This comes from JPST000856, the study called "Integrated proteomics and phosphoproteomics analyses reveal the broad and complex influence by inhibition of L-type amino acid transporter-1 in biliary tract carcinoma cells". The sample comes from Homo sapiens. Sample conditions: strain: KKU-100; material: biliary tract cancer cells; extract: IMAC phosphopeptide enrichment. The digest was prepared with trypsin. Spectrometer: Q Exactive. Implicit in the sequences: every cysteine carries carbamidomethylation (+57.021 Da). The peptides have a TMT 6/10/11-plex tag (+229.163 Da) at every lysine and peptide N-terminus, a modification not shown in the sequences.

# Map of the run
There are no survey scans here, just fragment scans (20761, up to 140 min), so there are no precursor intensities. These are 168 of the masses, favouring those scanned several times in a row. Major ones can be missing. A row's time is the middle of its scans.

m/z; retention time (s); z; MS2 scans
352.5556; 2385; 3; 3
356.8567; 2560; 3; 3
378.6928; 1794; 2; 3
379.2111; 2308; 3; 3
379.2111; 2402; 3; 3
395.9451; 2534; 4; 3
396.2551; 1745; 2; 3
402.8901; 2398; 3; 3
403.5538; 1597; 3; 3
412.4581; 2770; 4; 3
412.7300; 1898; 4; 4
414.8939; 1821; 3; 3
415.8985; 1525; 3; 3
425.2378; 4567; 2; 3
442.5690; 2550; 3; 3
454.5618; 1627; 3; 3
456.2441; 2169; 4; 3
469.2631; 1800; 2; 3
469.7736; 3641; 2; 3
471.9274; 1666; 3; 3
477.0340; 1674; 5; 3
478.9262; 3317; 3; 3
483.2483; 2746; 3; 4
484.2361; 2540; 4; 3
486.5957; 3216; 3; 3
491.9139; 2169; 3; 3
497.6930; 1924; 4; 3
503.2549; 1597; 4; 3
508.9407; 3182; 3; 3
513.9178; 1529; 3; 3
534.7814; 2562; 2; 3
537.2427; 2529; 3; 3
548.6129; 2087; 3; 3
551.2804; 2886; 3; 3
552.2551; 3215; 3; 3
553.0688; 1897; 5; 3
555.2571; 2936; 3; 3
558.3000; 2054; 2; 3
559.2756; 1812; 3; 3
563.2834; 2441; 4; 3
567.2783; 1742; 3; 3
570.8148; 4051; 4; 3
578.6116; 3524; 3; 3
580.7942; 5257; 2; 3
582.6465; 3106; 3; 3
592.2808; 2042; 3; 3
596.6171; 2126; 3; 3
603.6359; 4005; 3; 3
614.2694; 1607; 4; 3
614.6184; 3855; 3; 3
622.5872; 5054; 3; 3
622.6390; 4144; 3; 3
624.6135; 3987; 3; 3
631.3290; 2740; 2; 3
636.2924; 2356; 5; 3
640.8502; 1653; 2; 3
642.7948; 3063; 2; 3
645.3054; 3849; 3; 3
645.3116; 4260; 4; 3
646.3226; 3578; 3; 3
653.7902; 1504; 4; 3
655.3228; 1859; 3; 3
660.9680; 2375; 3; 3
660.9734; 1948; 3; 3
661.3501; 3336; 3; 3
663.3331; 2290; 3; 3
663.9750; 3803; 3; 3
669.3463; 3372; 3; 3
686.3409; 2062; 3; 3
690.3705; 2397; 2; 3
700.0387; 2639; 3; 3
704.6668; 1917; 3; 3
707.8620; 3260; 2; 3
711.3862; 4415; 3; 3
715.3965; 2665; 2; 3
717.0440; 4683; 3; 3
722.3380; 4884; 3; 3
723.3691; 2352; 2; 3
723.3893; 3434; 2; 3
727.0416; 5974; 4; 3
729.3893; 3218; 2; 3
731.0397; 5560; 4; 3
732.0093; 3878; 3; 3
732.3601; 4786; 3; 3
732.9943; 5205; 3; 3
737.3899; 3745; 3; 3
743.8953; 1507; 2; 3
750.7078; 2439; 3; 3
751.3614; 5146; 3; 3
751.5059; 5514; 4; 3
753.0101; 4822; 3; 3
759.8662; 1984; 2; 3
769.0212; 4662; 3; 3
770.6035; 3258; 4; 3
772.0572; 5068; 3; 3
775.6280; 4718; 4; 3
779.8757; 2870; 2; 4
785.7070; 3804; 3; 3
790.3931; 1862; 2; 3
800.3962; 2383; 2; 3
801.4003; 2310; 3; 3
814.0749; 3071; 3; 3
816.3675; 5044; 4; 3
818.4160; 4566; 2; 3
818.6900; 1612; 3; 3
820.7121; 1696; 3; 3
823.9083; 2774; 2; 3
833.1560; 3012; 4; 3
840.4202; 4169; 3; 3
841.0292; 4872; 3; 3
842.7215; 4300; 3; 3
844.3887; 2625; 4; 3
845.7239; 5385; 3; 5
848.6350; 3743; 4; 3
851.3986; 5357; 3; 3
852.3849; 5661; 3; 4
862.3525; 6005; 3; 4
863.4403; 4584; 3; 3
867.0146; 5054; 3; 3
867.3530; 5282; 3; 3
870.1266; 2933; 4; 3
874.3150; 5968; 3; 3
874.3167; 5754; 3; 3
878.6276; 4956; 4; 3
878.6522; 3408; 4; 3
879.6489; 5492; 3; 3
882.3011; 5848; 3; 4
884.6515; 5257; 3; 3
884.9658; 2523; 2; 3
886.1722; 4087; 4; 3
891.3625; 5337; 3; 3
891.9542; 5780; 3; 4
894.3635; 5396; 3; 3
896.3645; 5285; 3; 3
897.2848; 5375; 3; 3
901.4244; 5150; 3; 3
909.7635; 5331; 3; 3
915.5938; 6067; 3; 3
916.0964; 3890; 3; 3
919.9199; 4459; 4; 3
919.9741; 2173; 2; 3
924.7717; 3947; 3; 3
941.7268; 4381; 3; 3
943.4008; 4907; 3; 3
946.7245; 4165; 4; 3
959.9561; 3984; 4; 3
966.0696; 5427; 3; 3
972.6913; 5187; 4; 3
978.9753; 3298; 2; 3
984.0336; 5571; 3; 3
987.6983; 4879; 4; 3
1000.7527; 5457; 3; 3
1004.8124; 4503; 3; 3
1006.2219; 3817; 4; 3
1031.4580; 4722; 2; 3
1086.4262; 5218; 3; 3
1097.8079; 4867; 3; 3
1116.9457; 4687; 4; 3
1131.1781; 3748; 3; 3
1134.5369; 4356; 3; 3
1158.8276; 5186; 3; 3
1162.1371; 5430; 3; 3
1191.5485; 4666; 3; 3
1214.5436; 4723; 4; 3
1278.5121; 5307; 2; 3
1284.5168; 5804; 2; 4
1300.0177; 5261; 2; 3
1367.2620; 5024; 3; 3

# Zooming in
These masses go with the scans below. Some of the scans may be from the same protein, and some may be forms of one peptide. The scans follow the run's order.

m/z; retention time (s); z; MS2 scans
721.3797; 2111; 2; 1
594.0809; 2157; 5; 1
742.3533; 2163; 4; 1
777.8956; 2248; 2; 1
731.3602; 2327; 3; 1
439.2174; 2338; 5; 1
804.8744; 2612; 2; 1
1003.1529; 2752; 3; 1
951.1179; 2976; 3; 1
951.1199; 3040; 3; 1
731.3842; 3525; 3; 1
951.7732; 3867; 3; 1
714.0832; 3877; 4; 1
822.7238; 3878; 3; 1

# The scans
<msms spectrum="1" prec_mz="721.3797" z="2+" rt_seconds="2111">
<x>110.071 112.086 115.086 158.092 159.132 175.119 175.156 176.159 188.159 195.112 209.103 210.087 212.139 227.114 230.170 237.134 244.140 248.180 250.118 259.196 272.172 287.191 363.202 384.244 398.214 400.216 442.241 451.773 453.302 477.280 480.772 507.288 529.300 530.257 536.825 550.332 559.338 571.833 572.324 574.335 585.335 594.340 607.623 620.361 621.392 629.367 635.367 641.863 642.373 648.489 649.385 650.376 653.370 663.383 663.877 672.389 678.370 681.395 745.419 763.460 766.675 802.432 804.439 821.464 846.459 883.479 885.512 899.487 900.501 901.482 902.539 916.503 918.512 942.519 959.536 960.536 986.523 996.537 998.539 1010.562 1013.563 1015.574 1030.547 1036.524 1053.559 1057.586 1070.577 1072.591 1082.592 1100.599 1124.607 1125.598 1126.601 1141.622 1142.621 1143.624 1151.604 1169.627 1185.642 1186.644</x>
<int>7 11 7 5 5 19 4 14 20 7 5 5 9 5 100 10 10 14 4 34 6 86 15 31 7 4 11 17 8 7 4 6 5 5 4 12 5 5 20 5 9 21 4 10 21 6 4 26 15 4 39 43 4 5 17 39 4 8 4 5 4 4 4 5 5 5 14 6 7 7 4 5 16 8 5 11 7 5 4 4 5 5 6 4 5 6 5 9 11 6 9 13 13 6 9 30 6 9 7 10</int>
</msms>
Interpretation: GPPPAPRPTS(ph)R
Est. probability: 95%
Fragment annotation: 175.119 (y1 +R), 287.191 (b1 +G), 384.244 (b2 +P), 649.385 (b5 +PPA), 902.539 (b7 +PR), 451.773 (b7++), 158.092 (y1-NH3), 244.140 (y2-H3PO4), 442.241 (y4-H3PO4), 960.536 (y9-H3PO4), 480.772 (y9-H3PO4++), 1057.586 (y10-H3PO4), 529.300 (y10-H3PO4++), 885.512 (b7-NH3), 585.335 (b10-H3PO4++), 259.196 (a1), 453.302 (a3), 621.392 (a5), 672.389 (precursor-H3PO4++), 363.202 (int(PPPA)), 112.086 (imm(R-NH3)), 230.170 (whole tag)

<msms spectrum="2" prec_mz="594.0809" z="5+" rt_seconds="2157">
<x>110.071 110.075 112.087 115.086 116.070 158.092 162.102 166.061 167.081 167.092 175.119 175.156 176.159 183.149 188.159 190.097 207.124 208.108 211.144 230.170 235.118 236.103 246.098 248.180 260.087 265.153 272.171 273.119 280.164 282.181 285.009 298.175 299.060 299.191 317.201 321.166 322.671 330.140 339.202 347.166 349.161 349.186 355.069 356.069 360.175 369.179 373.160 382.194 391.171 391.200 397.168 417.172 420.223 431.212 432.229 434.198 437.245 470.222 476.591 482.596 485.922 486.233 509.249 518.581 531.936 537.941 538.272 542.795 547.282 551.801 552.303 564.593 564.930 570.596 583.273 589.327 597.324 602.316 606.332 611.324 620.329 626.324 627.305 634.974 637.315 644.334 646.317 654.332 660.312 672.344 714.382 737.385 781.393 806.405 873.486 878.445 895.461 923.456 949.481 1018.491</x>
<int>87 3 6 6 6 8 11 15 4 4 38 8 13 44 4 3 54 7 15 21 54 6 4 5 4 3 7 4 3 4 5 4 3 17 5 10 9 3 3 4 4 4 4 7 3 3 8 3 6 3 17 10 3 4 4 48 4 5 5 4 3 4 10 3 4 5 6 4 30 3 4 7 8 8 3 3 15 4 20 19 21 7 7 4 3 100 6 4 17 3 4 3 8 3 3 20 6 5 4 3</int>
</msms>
Interpretation: S(ph)PSRPHPGGHPHS(ph)SPLAPHPISGDR
Est. probability: 50%
Next best: S(ph)PSRPHPGGHPHSS(ph)PLAPHPISGDR [40%]
The doubt is over which residue is modified.
Fragment annotation for the leading candidate: 175.119 (y1 +R), 347.166 (y3 +GD), 434.198 (y4 +S), 547.282 (y5 +I), 644.334 (y6 +P), 322.671 (y6++), 781.393 (y7 +H), 391.200 (y7++), 878.445 (y8 +P), 949.481 (y9 +A), 397.168 (b1 +S(ph)), 369.179 (b4++ +PSR), 486.233 (b6++ +PH), 660.312 (b10++), 518.581 (b12+++ +PH), 158.092 (y1-NH3), 273.119 (y2-NH3), 330.140 (y3-NH3), 417.172 (y4-NH3), 626.324 (y6-H2O), 627.305 (y6-NH3), 382.194 (y7-H2O++), 431.212 (y8-NH3++), 360.175 (b4-H2O++), 873.486 (b6-H3PO4), 437.245 (b6-H3PO4++), 542.795 (b9-H3PO4++), 583.273 (b9-NH3++), 611.324 (b10-H3PO4++), 183.149 (int(PL-CO)), 207.124 (int(PH-CO)), 211.144 (int(PL)), 235.118 (int(PH)), 260.087 (int(SGD)), 280.164 (int(SPL-H2O)), 282.181 (int(PLA)), 298.175 (int(SPL)), 349.161 (int(HPGG)), 470.222 (int(PISGD)), 110.071 (imm(H)), 112.087 (imm(R-NH3)), 230.170 (whole tag)

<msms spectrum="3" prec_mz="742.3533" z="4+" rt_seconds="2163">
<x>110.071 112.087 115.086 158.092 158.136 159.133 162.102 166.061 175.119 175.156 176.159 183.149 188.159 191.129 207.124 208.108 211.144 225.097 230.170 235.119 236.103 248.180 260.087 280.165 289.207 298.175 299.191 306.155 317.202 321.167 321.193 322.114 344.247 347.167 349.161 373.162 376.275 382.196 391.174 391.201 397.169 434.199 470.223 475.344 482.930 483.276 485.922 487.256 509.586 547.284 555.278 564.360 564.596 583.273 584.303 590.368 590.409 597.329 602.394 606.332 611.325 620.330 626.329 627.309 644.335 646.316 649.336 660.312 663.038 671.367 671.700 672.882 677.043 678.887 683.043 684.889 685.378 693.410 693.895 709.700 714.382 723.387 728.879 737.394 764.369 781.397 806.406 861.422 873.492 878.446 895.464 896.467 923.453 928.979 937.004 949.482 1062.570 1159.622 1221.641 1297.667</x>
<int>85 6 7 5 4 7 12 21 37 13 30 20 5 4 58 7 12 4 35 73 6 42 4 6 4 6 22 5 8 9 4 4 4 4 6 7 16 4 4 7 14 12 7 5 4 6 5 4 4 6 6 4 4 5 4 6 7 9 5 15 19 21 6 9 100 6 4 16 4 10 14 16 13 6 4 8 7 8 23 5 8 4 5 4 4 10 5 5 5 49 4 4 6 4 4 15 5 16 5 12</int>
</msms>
Interpretation: S(ph)PSRPHPGGHPHSS(ph)PLAPHPISGDR
Est. probability: 50%
Next best: S(ph)PSRPHPGGHPHS(ph)SPLAPHPISGDR [45%]
The doubt is over which residue is modified.
Fragment annotation for the leading candidate: 175.119 (y1 +R), 347.167 (y3 +GD), 434.199 (y4 +S), 547.284 (y5 +I), 644.335 (y6 +P), 781.397 (y7 +H), 391.201 (y7++), 878.446 (y8 +P), 949.482 (y9 +A), 1062.570 (y10 +L), 1159.622 (y11 +P), 397.169 (b1 +S(ph)), 660.312 (b10++), 158.092 (y1-NH3), 626.329 (y6-H2O), 627.309 (y6-NH3), 764.369 (y7-NH3), 382.196 (y7-H2O++), 861.422 (y8-NH3), 483.276 (b3-H3PO4), 873.492 (b6-H3PO4), 583.273 (b9-NH3++), 1221.641 (b10-H3PO4), 611.325 (b10-H3PO4++), 260.087 (int(SGD)), 280.165 (int(PIS-H2O)), 298.175 (int(PIS)), 306.155 (int(APH)), 349.161 (int(HPGG)), 470.223 (int(PISGD)), 110.071 (imm(H)), 112.087 (imm(R-NH3)), 230.170 (whole tag)

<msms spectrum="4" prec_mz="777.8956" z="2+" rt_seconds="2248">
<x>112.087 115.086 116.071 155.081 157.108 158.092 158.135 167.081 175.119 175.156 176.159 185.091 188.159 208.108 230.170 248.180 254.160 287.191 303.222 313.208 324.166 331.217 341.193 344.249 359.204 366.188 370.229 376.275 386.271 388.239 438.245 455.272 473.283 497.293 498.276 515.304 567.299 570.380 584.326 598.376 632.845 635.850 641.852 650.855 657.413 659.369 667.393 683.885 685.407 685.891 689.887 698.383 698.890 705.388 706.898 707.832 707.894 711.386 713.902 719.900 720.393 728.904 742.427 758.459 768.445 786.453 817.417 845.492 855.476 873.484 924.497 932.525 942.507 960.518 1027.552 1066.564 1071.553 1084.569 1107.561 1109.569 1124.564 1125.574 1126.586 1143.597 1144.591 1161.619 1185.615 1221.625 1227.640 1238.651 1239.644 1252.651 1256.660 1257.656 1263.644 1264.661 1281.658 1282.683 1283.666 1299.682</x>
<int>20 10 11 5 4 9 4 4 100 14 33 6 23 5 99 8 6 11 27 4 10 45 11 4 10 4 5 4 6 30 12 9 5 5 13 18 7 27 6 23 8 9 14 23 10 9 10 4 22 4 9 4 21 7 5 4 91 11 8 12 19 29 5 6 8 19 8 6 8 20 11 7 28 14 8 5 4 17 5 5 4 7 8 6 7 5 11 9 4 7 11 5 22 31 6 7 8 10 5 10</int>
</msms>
Interpretation: TGPLSTSS(ph)PSRR
Est. probability: 95%
Fragment annotation: 175.119 (y1 +R), 515.304 (y4 +PSR), 331.217 (b1 +T), 388.239 (b2 +G), 598.376 (b4 +PL), 685.407 (b5 +S), 786.453 (b6 +T), 873.484 (b7 +S), 157.108 (y1-H2O), 158.092 (y1-NH3), 313.208 (y2-H2O), 497.293 (y4-H2O), 498.276 (y4-NH3), 584.326 (y5-H3PO4), 370.229 (b2-H2O), 667.393 (b5-H2O), 768.445 (b6-H2O), 855.476 (b7-H2O), 942.507 (b8-H3PO4), 1126.586 (b10-H3PO4), 1282.683 (b11-H3PO4), 641.852 (b11-H3PO4++), 303.222 (a1), 570.380 (a4), 657.413 (a5), 758.459 (a6), 845.492 (a7), 728.904 (precursor-H3PO4++), 341.193 (int(PSR)), 112.087 (imm(R-NH3)), 230.170 (whole tag)

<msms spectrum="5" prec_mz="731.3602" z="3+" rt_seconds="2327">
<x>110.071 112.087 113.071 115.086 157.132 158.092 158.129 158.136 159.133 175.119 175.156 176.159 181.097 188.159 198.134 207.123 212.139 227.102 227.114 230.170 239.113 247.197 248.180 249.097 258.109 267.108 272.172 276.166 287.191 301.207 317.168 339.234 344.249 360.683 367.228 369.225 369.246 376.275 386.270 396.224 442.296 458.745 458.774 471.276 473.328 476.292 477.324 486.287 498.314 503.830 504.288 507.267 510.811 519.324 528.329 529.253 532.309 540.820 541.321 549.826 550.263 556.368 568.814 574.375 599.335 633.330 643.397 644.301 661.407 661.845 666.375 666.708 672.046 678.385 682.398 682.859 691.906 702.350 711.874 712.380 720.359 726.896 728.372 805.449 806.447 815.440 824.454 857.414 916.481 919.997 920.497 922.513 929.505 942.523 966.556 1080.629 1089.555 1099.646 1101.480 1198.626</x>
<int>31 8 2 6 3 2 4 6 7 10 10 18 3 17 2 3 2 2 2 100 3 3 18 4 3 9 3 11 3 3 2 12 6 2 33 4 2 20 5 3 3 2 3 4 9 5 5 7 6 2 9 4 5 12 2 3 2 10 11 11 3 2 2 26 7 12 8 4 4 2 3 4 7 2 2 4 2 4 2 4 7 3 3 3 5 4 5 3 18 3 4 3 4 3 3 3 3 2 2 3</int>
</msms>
Interpretation: HHESIT(ph)PPSRS(ph)PTK
Est. probability: 60%
Next best: HHESIT(ph)PPS(ph)RSPTK [40%]
The doubt is over which residue is modified.
Fragment annotation for the leading candidate: 376.275 (y1 +K), 477.324 (y2 +T), 574.375 (y3 +P), 367.228 (b1 +H), 504.288 (b2 +H), 633.330 (b3 +E), 317.168 (b3++), 720.359 (b4 +S), 360.683 (b4++), 556.368 (y3-H2O), 643.397 (y4-H3PO4), 1080.629 (y8-H3PO4), 540.820 (y8-H3PO4++), 702.350 (b4-H2O), 815.440 (b5-H2O), 916.481 (b6-H3PO4), 458.745 (b6-H3PO4++), 507.267 (b7-H3PO4++), 339.234 (a1), 476.292 (a2), 110.071 (imm(H)), 112.087 (imm(R-NH3)), 230.170 (whole tag), 541.321 (y8-H3PO4++ isotope)

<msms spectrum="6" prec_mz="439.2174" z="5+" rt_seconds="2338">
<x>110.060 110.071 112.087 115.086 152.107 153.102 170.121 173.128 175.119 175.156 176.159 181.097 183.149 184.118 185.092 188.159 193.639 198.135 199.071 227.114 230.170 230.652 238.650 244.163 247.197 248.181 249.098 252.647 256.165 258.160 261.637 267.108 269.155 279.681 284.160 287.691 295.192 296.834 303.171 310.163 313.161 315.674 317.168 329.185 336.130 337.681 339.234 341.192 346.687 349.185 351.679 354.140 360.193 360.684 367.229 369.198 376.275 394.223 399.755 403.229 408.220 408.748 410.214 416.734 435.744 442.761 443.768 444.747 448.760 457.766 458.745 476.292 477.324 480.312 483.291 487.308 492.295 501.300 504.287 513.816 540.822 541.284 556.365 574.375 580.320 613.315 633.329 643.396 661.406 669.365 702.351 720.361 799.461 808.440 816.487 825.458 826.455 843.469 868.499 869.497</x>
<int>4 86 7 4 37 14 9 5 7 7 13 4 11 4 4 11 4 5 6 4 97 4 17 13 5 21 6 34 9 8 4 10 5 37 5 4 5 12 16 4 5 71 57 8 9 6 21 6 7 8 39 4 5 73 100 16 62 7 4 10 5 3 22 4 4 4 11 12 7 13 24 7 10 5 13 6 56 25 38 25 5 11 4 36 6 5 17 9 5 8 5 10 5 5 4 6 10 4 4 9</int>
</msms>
Interpretation: HHESIT(ph)PPSRS(ph)PTK
Est. probability: 55%
Next best: HHESIT(ph)PPS(ph)RSPTK [35%]
The doubt is over which residue is modified.
Fragment annotation for the leading candidate: 376.275 (y1 +K), 477.324 (y2 +T), 574.375 (y3 +P), 287.691 (y3++), 541.284 (y7++), 367.229 (b1 +H), 184.118 (b1++), 504.287 (b2 +H), 252.647 (b2++), 633.329 (b3 +E), 317.168 (b3++), 720.361 (b4 +S), 360.684 (b4++), 230.652 (y2-NH3++), 556.365 (y3-H2O), 643.396 (y4-H3PO4), 443.768 (y6-H3PO4++), 492.295 (y7-H3PO4++), 540.822 (y8-H3PO4++), 702.351 (b4-H2O), 351.679 (b4-H2O++), 408.220 (b5-H2O++), 458.745 (b6-H3PO4++), 339.234 (a1), 476.292 (a2), 185.092 (int(PS)), 249.098 (int(HE-H2O)), 267.108 (int(HE)), 336.130 (int(HES-H2O)), 341.192 (int(PSR)), 354.140 (int(HES)), 110.071 (imm(H)), 112.087 (imm(R-NH3)), 230.170 (whole tag)

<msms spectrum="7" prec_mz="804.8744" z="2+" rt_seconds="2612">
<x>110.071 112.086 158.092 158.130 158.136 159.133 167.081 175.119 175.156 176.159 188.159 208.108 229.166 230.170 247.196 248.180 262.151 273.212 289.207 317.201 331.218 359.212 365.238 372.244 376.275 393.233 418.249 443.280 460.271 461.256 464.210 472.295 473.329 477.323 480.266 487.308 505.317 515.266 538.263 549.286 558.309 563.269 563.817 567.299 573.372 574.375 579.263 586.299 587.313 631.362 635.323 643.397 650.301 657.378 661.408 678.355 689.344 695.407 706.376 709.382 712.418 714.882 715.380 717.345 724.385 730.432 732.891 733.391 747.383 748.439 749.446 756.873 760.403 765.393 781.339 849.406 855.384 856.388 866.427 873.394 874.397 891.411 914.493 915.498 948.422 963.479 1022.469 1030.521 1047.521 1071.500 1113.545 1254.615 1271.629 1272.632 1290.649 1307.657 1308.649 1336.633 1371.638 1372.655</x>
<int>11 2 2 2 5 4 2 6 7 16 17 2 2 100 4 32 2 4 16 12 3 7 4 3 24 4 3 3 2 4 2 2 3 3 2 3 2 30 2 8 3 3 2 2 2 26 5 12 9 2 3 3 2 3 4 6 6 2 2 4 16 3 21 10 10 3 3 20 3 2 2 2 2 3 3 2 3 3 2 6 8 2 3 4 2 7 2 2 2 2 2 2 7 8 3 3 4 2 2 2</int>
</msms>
Interpretation: SM(ox)DAMS(ph)SPTK
Est. probability: 75%
Next best: SM(ox)DAMSS(ph)PTK [20%]
The doubt is over which residue is modified.
Fragment annotation for the leading candidate: 376.275 (y1 +K), 477.323 (y2 +T), 574.375 (y3 +P), 661.408 (y4 +S), 317.201 (b1 +S), 579.263 (b3 +M(ox)D), 650.301 (b4 +A), 781.339 (b5 +M), 643.397 (y4-H2O), 730.432 (y5-H3PO4), 515.266 (b3-CH4SO), 586.299 (b4-CH4SO), 717.345 (b5-CH4SO), 289.207 (a1), 230.170 (whole tag)

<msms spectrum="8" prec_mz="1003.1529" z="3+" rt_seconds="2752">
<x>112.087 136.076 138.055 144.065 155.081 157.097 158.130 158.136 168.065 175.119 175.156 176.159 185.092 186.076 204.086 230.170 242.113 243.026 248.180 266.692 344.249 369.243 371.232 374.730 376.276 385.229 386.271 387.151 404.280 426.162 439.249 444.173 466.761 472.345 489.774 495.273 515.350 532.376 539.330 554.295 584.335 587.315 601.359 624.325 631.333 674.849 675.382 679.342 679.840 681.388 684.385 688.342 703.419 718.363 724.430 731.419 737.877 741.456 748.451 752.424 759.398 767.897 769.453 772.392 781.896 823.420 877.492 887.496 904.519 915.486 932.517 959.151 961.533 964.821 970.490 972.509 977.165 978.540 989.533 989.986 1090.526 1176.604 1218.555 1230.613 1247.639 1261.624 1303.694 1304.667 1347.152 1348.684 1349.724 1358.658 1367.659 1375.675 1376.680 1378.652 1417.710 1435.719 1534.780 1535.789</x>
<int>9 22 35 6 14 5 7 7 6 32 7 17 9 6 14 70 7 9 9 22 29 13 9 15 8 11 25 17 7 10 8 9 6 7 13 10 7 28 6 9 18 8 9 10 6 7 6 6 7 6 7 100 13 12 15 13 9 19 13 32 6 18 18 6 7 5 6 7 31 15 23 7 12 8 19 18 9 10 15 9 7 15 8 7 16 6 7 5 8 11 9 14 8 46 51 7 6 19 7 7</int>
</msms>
Interpretation: RTGGPAYGPSSDVSTAS(ph)ETESEKR
Est. probability: 95%
Fragment annotation: 175.119 (y1 +R), 532.376 (y2 +K), 266.692 (y2++), 748.451 (y4 +SE), 374.730 (y4++), 877.492 (y5 +E), 439.249 (y5++), 978.540 (y6 +T), 489.774 (y6++), 554.295 (y7++ +E), 386.271 (b1 +R), 601.359 (b4 +TGG), 769.453 (b6 +PA), 385.229 (b6++), 932.517 (b7 +Y), 466.761 (b7++), 989.533 (b8 +G), 495.273 (b8++), 587.315 (b10++ +PS), 1375.675 (b12 +SD), 688.342 (b12++), 737.877 (b13++ +V), 515.350 (y2-NH3), 731.419 (y4-NH3), 1176.604 (y8-H3PO4), 1247.639 (y9-H3PO4), 624.325 (y9-H3PO4++), 1348.684 (y10-H3PO4), 674.849 (y10-H3PO4++), 1435.719 (y11-H3PO4), 718.363 (y11-H3PO4++), 1534.780 (y12-H3PO4), 767.897 (y12-H3PO4++), 584.335 (b4-NH3), 681.388 (b5-NH3), 752.424 (b6-NH3), 915.486 (b7-NH3), 972.509 (b8-NH3), 1358.658 (b12-NH3), 679.342 (b12-H2O++), 772.392 (b14-H2O++), 741.456 (a6), 904.519 (a7), 970.490 (precursor-H3PO4+++), 155.081 (int(GP)), 157.097 (int(PS-CO)), 185.092 (int(PS)), 242.113 (int(GPS)), 387.151 (int(PSSD)), 112.087 (imm(R-NH3)), 136.076 (imm(Y)), 230.170 (whole tag), 679.840 (b12-H2O++ isotope), 1376.680 (b12 isotope), 1535.789 (y12-H3PO4 isotope)

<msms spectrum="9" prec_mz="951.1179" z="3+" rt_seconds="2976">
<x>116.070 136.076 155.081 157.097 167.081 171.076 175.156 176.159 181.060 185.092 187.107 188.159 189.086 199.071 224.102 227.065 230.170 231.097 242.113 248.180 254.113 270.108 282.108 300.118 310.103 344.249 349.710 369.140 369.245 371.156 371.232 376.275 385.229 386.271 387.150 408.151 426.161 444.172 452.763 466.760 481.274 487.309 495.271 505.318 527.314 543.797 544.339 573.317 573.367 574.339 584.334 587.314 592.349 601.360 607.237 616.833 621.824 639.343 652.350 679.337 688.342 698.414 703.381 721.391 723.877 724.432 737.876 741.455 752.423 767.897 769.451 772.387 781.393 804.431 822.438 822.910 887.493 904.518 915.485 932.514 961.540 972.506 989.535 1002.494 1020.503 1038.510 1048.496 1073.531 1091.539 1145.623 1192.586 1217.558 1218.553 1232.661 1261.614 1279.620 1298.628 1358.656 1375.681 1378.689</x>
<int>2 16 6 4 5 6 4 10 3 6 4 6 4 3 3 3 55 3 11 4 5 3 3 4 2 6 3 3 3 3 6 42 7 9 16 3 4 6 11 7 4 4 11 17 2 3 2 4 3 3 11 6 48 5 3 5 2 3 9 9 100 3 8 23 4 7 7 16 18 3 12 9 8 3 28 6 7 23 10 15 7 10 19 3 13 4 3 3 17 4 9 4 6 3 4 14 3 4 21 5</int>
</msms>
Against scan 8, the neutral mass is about 156.11 Da lighter. Recurring here: scan 8's b7, b7++, b8, b8++, b10++, b12, b12++ and b13++. Shifted by that mass: that scan's y2 to 376.275 (y1 here), y4 to 592.349 (y3 here), y5 to 721.391 (y4 here), y6 to 822.438 (y5 here).
Interpretation: RTGGPAYGPSSDVSTAS(ph)ETESEK
Est. probability: 55%
Next best: RTGGPAYGPSSDVST(ph)ASETESEK [40%]; RTGGPAYGPSSDVS(ph)TASETESEK [5%]
The doubt is over which residue is modified.
Fragment annotation for the leading candidate: 376.275 (y1 +K), 505.318 (y2 +E), 592.349 (y3 +S), 721.391 (y4 +E), 822.438 (y5 +T), 386.271 (b1 +R), 544.339 (b3 +TG), 601.360 (b4 +G), 698.414 (b5 +P), 349.710 (b5++), 769.451 (b6 +A), 385.229 (b6++), 932.514 (b7 +Y), 466.760 (b7++), 989.535 (b8 +G), 495.271 (b8++), 543.797 (b9++ +P), 587.314 (b10++ +S), 1375.681 (b12 +SD), 688.342 (b12++), 737.876 (b13++ +V), 781.393 (b14++ +S), 487.309 (y2-H2O), 574.339 (y3-H2O), 703.381 (y4-H2O), 804.431 (y5-H2O), 1020.503 (y7-H3PO4), 1091.539 (y8-H3PO4), 1192.586 (y9-H3PO4), 1279.620 (y10-H3PO4), 1378.689 (y11-H3PO4), 527.314 (b3-NH3), 584.334 (b4-NH3), 752.423 (b6-NH3), 915.485 (b7-NH3), 972.506 (b8-NH3), 621.824 (b11-H2O++), 1358.656 (b12-NH3), 679.337 (b12-H2O++), 772.387 (b14-H2O++), 822.910 (b15-H2O++), 573.367 (a4), 741.455 (a6), 904.518 (a7), 961.540 (a8), 155.081 (int(GP)), 157.097 (int(PS-CO)), 167.081 (int(PS-H2O)), 171.076 (int(ST-H2O)), 185.092 (int(PS)), 187.107 (int(VS)), 189.086 (int(ST)), 224.102 (int(GPS-H2O)), 231.097 (int(ET)), 242.113 (int(GPS)), 387.150 (int(PSSD)), 136.076 (imm(Y)), 230.170 (whole tag)

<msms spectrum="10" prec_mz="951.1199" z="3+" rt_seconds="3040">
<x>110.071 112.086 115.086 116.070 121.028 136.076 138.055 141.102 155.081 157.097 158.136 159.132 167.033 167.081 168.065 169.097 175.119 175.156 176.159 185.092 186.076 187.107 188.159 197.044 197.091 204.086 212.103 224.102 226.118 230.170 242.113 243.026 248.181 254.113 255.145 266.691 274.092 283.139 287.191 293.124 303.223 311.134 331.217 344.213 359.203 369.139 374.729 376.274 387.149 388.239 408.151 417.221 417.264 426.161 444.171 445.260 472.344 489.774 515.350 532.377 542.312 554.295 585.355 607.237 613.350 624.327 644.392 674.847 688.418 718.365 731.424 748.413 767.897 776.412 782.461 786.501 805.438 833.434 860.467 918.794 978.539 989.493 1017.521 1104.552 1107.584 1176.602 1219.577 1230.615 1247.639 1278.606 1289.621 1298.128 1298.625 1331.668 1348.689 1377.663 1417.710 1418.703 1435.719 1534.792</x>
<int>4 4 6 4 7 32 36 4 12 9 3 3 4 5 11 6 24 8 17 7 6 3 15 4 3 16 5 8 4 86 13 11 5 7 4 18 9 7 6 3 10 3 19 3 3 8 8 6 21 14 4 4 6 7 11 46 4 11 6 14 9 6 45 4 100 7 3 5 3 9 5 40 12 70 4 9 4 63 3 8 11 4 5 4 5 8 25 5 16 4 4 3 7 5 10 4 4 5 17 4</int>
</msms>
Compared with scan 8, this peptide measures about 156.10 Da lighter. The peaks in common include scan 8's y1, y2, y2++, y4++, y6, y6++ and y7++. Shifted by that mass: scan 8's b4 to 445.260 (b3 here), b6 to 613.350 (b5 here), b7 to 776.412 (b6 here), b8 to 833.434 (b7 here), b12 to 1219.577 (b11 here).
Interpretation: TGGPAYGPSSDVSTAS(ph)ETESEKR
Est. probability: 99%
Fragment annotation: 175.119 (y1 +R), 532.377 (y2 +K), 266.691 (y2++), 374.729 (y4++ +SE), 978.539 (y6 +TE), 489.774 (y6++), 1107.584 (y7 +E), 554.295 (y7++), 331.217 (b1 +T), 388.239 (b2 +G), 445.260 (b3 +G), 542.312 (b4 +P), 613.350 (b5 +A), 776.412 (b6 +Y), 833.434 (b7 +G), 1017.521 (b9 +PS), 1104.552 (b10 +S), 1219.577 (b11 +D), 515.350 (y2-NH3), 644.392 (y3-NH3), 731.424 (y4-NH3), 860.467 (y5-NH3), 1176.602 (y8-H3PO4), 1247.639 (y9-H3PO4), 624.327 (y9-H3PO4++), 1348.689 (y10-H3PO4), 674.847 (y10-H3PO4++), 1435.719 (y11-H3PO4), 718.365 (y11-H3PO4++), 1534.792 (y12-H3PO4), 767.897 (y12-H3PO4++), 303.223 (a1), 417.264 (a3), 585.355 (a5), 748.413 (a6), 805.438 (a7), 141.102 (int(PA-CO)), 155.081 (int(GP)), 157.097 (int(PS-CO)), 167.081 (int(PS-H2O)), 169.097 (int(PA)), 185.092 (int(PS)), 187.107 (int(VS)), 212.103 (int(GGP)), 224.102 (int(GPS-H2O)), 226.118 (int(GPA)), 242.113 (int(GPS)), 283.139 (int(GGPA)), 387.149 (int(PSSD)), 112.086 (imm(R-NH3)), 136.076 (imm(Y)), 230.170 (whole tag)

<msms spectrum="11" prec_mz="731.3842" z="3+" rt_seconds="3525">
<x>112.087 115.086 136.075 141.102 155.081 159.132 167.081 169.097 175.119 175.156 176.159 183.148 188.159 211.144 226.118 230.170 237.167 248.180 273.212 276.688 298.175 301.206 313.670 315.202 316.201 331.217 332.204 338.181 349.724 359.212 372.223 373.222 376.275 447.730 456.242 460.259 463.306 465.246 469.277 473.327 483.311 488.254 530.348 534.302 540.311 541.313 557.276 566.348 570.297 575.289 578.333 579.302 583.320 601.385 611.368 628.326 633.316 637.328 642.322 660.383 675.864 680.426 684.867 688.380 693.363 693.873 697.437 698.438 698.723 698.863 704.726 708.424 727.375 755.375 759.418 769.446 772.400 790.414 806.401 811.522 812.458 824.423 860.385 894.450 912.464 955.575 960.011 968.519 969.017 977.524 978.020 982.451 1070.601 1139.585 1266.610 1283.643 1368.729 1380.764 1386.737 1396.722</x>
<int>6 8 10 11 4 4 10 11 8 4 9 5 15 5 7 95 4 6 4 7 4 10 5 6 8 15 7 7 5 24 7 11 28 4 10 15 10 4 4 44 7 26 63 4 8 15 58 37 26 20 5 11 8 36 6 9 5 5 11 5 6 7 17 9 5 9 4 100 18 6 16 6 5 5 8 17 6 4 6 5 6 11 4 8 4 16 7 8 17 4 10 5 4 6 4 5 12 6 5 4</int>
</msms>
Interpretation: EESPTRIN(deam)GS(ph)IPAGPK
Est. probability: 90%
Fragment annotation: 376.275 (y1 +K), 473.327 (y2 +P), 237.167 (y2++), 530.348 (y3 +G), 601.385 (y4 +A), 698.438 (y5 +P), 349.724 (y5++), 811.522 (y6 +I), 359.212 (b1 +E), 488.254 (b2 +E), 575.289 (b3 +S), 465.246 (b6++ +PTR), 579.302 (b8++ +IN(deam)), 557.276 (b3-H2O), 755.375 (b5-H2O), 912.464 (b6-NH3), 456.242 (b6-H2O++), 1139.585 (b8-H2O), 570.297 (b8-H2O++), 1283.643 (b10-H3PO4), 642.322 (b10-H3PO4++), 1396.722 (b11-H3PO4), 698.863 (b11-H3PO4++), 331.217 (a1), 460.259 (a2), 698.723 (precursor-H3PO4+++), 141.102 (int(PA-CO)), 155.081 (int(GP)), 169.097 (int(PA)), 183.148 (int(IP-CO)), 211.144 (int(IP)), 226.118 (int(PAG)), 583.320 (int(PTRIN(deam))), 112.087 (imm(R-NH3)), 230.170 (whole tag)

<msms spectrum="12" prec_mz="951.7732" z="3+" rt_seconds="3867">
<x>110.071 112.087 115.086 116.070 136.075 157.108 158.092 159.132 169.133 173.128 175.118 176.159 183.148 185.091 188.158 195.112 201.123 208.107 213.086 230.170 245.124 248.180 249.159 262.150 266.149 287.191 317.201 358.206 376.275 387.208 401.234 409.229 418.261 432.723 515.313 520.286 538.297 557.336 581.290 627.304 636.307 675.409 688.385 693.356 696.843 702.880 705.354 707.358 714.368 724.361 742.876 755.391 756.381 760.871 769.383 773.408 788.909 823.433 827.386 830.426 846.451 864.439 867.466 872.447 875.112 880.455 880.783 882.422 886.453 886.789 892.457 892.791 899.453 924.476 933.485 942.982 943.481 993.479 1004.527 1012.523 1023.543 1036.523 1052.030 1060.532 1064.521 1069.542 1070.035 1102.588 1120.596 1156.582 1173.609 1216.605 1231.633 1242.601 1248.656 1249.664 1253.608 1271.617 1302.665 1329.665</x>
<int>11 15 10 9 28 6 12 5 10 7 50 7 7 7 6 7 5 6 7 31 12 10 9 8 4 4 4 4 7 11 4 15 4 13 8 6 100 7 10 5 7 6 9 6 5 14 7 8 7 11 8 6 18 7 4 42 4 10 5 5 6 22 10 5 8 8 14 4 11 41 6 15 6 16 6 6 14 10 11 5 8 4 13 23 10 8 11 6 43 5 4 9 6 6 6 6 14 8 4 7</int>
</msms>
Interpretation: GNRTDGS(ph)IS(ph)GDRQPVTVADYISR
Est. probability: 99%
Fragment annotation: 175.118 (y1 +R), 262.150 (y2 +S), 538.297 (y4 +YI), 724.361 (y6 +AD), 823.433 (y7 +V), 924.476 (y8 +T), 1023.543 (y9 +V), 1120.596 (y10 +P), 1248.656 (y11 +Q), 702.880 (y12++ +R), 788.909 (y14++ +GD), 287.191 (b1 +G), 401.234 (b2 +N), 557.336 (b3 +R), 773.408 (b5 +TD), 387.208 (b5++), 830.426 (b6 +G), 157.108 (y1-H2O), 158.092 (y1-NH3), 245.124 (y2-NH3), 358.206 (y3-NH3), 520.286 (y4-H2O), 1102.588 (y10-H2O), 1231.633 (y11-NH3), 755.391 (b5-H2O), 756.381 (b5-NH3), 899.453 (b7-H3PO4), 173.128 (int(VT-CO)), 201.123 (int(VT)), 112.087 (imm(R-NH3)), 136.075 (imm(Y)), 230.170 (whole tag), 1249.664 (y11 isotope)

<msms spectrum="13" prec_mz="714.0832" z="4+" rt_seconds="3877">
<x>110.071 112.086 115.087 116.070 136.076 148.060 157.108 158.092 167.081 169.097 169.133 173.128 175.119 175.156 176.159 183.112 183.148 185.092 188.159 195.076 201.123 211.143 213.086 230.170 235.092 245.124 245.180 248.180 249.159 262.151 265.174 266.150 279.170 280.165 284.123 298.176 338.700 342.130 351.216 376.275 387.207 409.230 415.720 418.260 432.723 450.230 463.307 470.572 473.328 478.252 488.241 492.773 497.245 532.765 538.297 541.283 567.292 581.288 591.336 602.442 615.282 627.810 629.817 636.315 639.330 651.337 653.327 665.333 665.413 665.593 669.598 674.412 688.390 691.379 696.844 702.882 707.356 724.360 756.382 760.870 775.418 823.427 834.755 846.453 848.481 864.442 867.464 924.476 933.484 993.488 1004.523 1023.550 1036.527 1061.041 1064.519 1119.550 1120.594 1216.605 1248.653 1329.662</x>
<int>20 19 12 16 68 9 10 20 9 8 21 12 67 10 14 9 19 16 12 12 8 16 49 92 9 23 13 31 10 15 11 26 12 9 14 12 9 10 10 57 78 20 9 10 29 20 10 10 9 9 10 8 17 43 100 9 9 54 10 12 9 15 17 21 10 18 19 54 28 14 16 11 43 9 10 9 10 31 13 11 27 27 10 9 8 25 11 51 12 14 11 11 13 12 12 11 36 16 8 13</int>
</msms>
The same neutral mass as scan 12, in a different charge state and at about the same time. Recurring here: scan 12's y4, y6, y7, y8, y9, y10, y11 and y12++.
Interpretation: GNRTDGS(ph)IS(ph)GDRQPVTVADYISR
Est. probability: 99%
Fragment annotation: 175.119 (y1 +R), 262.151 (y2 +S), 538.297 (y4 +YI), 653.327 (y5 +D), 724.360 (y6 +A), 823.427 (y7 +V), 924.476 (y8 +T), 1023.550 (y9 +V), 1120.594 (y10 +P), 1248.653 (y11 +Q), 702.882 (y12++ +R), 279.170 (b3++ +GNR), 387.207 (b5++ +TD), 415.720 (b6++ +G), 157.108 (y1-H2O), 158.092 (y1-NH3), 245.124 (y2-NH3), 756.382 (b5-NH3), 450.230 (b7-H3PO4++), 280.165 (int(PVT-H2O)), 298.176 (int(PVT)), 497.245 (int(DRQP)), 112.086 (imm(R-NH3)), 136.076 (imm(Y)), 230.170 (whole tag)

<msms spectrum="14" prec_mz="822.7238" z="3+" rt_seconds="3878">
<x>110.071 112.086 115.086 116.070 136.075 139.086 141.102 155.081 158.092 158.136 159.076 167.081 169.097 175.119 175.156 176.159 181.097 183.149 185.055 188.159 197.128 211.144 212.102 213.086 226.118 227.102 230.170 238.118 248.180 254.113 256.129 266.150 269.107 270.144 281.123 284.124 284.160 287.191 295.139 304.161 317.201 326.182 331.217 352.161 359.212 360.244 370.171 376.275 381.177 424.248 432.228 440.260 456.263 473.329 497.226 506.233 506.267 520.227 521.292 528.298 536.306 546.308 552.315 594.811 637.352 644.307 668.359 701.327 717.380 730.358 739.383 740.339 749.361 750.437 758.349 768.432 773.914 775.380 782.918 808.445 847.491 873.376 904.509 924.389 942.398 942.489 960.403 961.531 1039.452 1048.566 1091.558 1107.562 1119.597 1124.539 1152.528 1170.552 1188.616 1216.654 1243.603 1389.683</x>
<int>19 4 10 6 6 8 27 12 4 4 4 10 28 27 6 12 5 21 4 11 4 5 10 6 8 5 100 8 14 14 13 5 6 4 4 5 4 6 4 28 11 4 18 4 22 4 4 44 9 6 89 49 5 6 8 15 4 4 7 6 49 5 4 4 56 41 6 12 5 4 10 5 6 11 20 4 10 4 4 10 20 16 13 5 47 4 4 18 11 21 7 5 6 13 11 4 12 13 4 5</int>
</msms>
Interpretation: SDPDGGDS(ph)PLPASGGPLTCK
Est. probability: 99%
Fragment annotation: 376.275 (y1 +K), 536.306 (y2 +C), 637.352 (y3 +T), 750.437 (y4 +L), 847.491 (y5 +P), 424.248 (y5++), 904.509 (y6 +G), 961.531 (y7 +G), 1048.566 (y8 +S), 1119.597 (y9 +A), 1216.654 (y10 +P), 317.201 (b1 +S), 432.228 (b2 +D), 644.307 (b4 +PD), 701.327 (b5 +G), 758.349 (b6 +G), 873.376 (b7 +D), 740.339 (b6-H2O), 942.398 (b8-H3PO4), 1039.452 (b9-H3PO4), 1152.528 (b10-H3PO4), 730.358 (a6), 212.102 (int(GGP)), 238.118 (int(PAS-H2O)), 256.129 (int(PAS)), 370.171 (int(PASGG)), 230.170 (whole tag)

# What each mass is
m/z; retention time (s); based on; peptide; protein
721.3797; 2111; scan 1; GPPPAPRPTS(ph)R; FXR2
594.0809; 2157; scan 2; S(ph)PSRPHPGGHPHS(ph)SPLAPHPISGDR (site uncertain); SLX4
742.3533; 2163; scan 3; S(ph)PSRPHPGGHPHSS(ph)PLAPHPISGDR (site uncertain); SLX4
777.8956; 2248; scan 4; TGPLSTSS(ph)PSRR; SLX4
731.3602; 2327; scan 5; HHESIT(ph)PPSRS(ph)PTK (site uncertain); SLX4
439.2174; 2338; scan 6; HHESIT(ph)PPSRS(ph)PTK (site uncertain); SLX4
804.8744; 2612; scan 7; SM(ox)DAMS(ph)SPTK (site uncertain); MACF1
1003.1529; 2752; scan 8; RTGGPAYGPSSDVSTAS(ph)ETESEKR; FXR2
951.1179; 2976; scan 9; RTGGPAYGPSSDVSTAS(ph)ETESEK (site uncertain); FXR2
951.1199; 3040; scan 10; TGGPAYGPSSDVSTAS(ph)ETESEKR; FXR2
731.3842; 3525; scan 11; EESPTRIN(deam)GS(ph)IPAGPK; SIRT6
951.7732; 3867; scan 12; GNRTDGS(ph)IS(ph)GDRQPVTVADYISR; FXR2
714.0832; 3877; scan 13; GNRTDGS(ph)IS(ph)GDRQPVTVADYISR; FXR2
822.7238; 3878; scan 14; SDPDGGDS(ph)PLPASGGPLTCK; ZNF687

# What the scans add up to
- Scans 1, 8, 9, 10, 12 and 13: 5 peptides of RNA-binding protein FXR2 (FXR2, P51116). These scans cover residues 437-460, 491-501 and 595-617 of its 673 residues.
- Scans 2, 3, 4, 5 and 6: 3 peptides of Structure-specific endonuclease subunit SLX4 (SLX4, Q8IY92). These scans cover residues 1342-1366, 1446-1457 and 1671-1684 of its 1834 residues.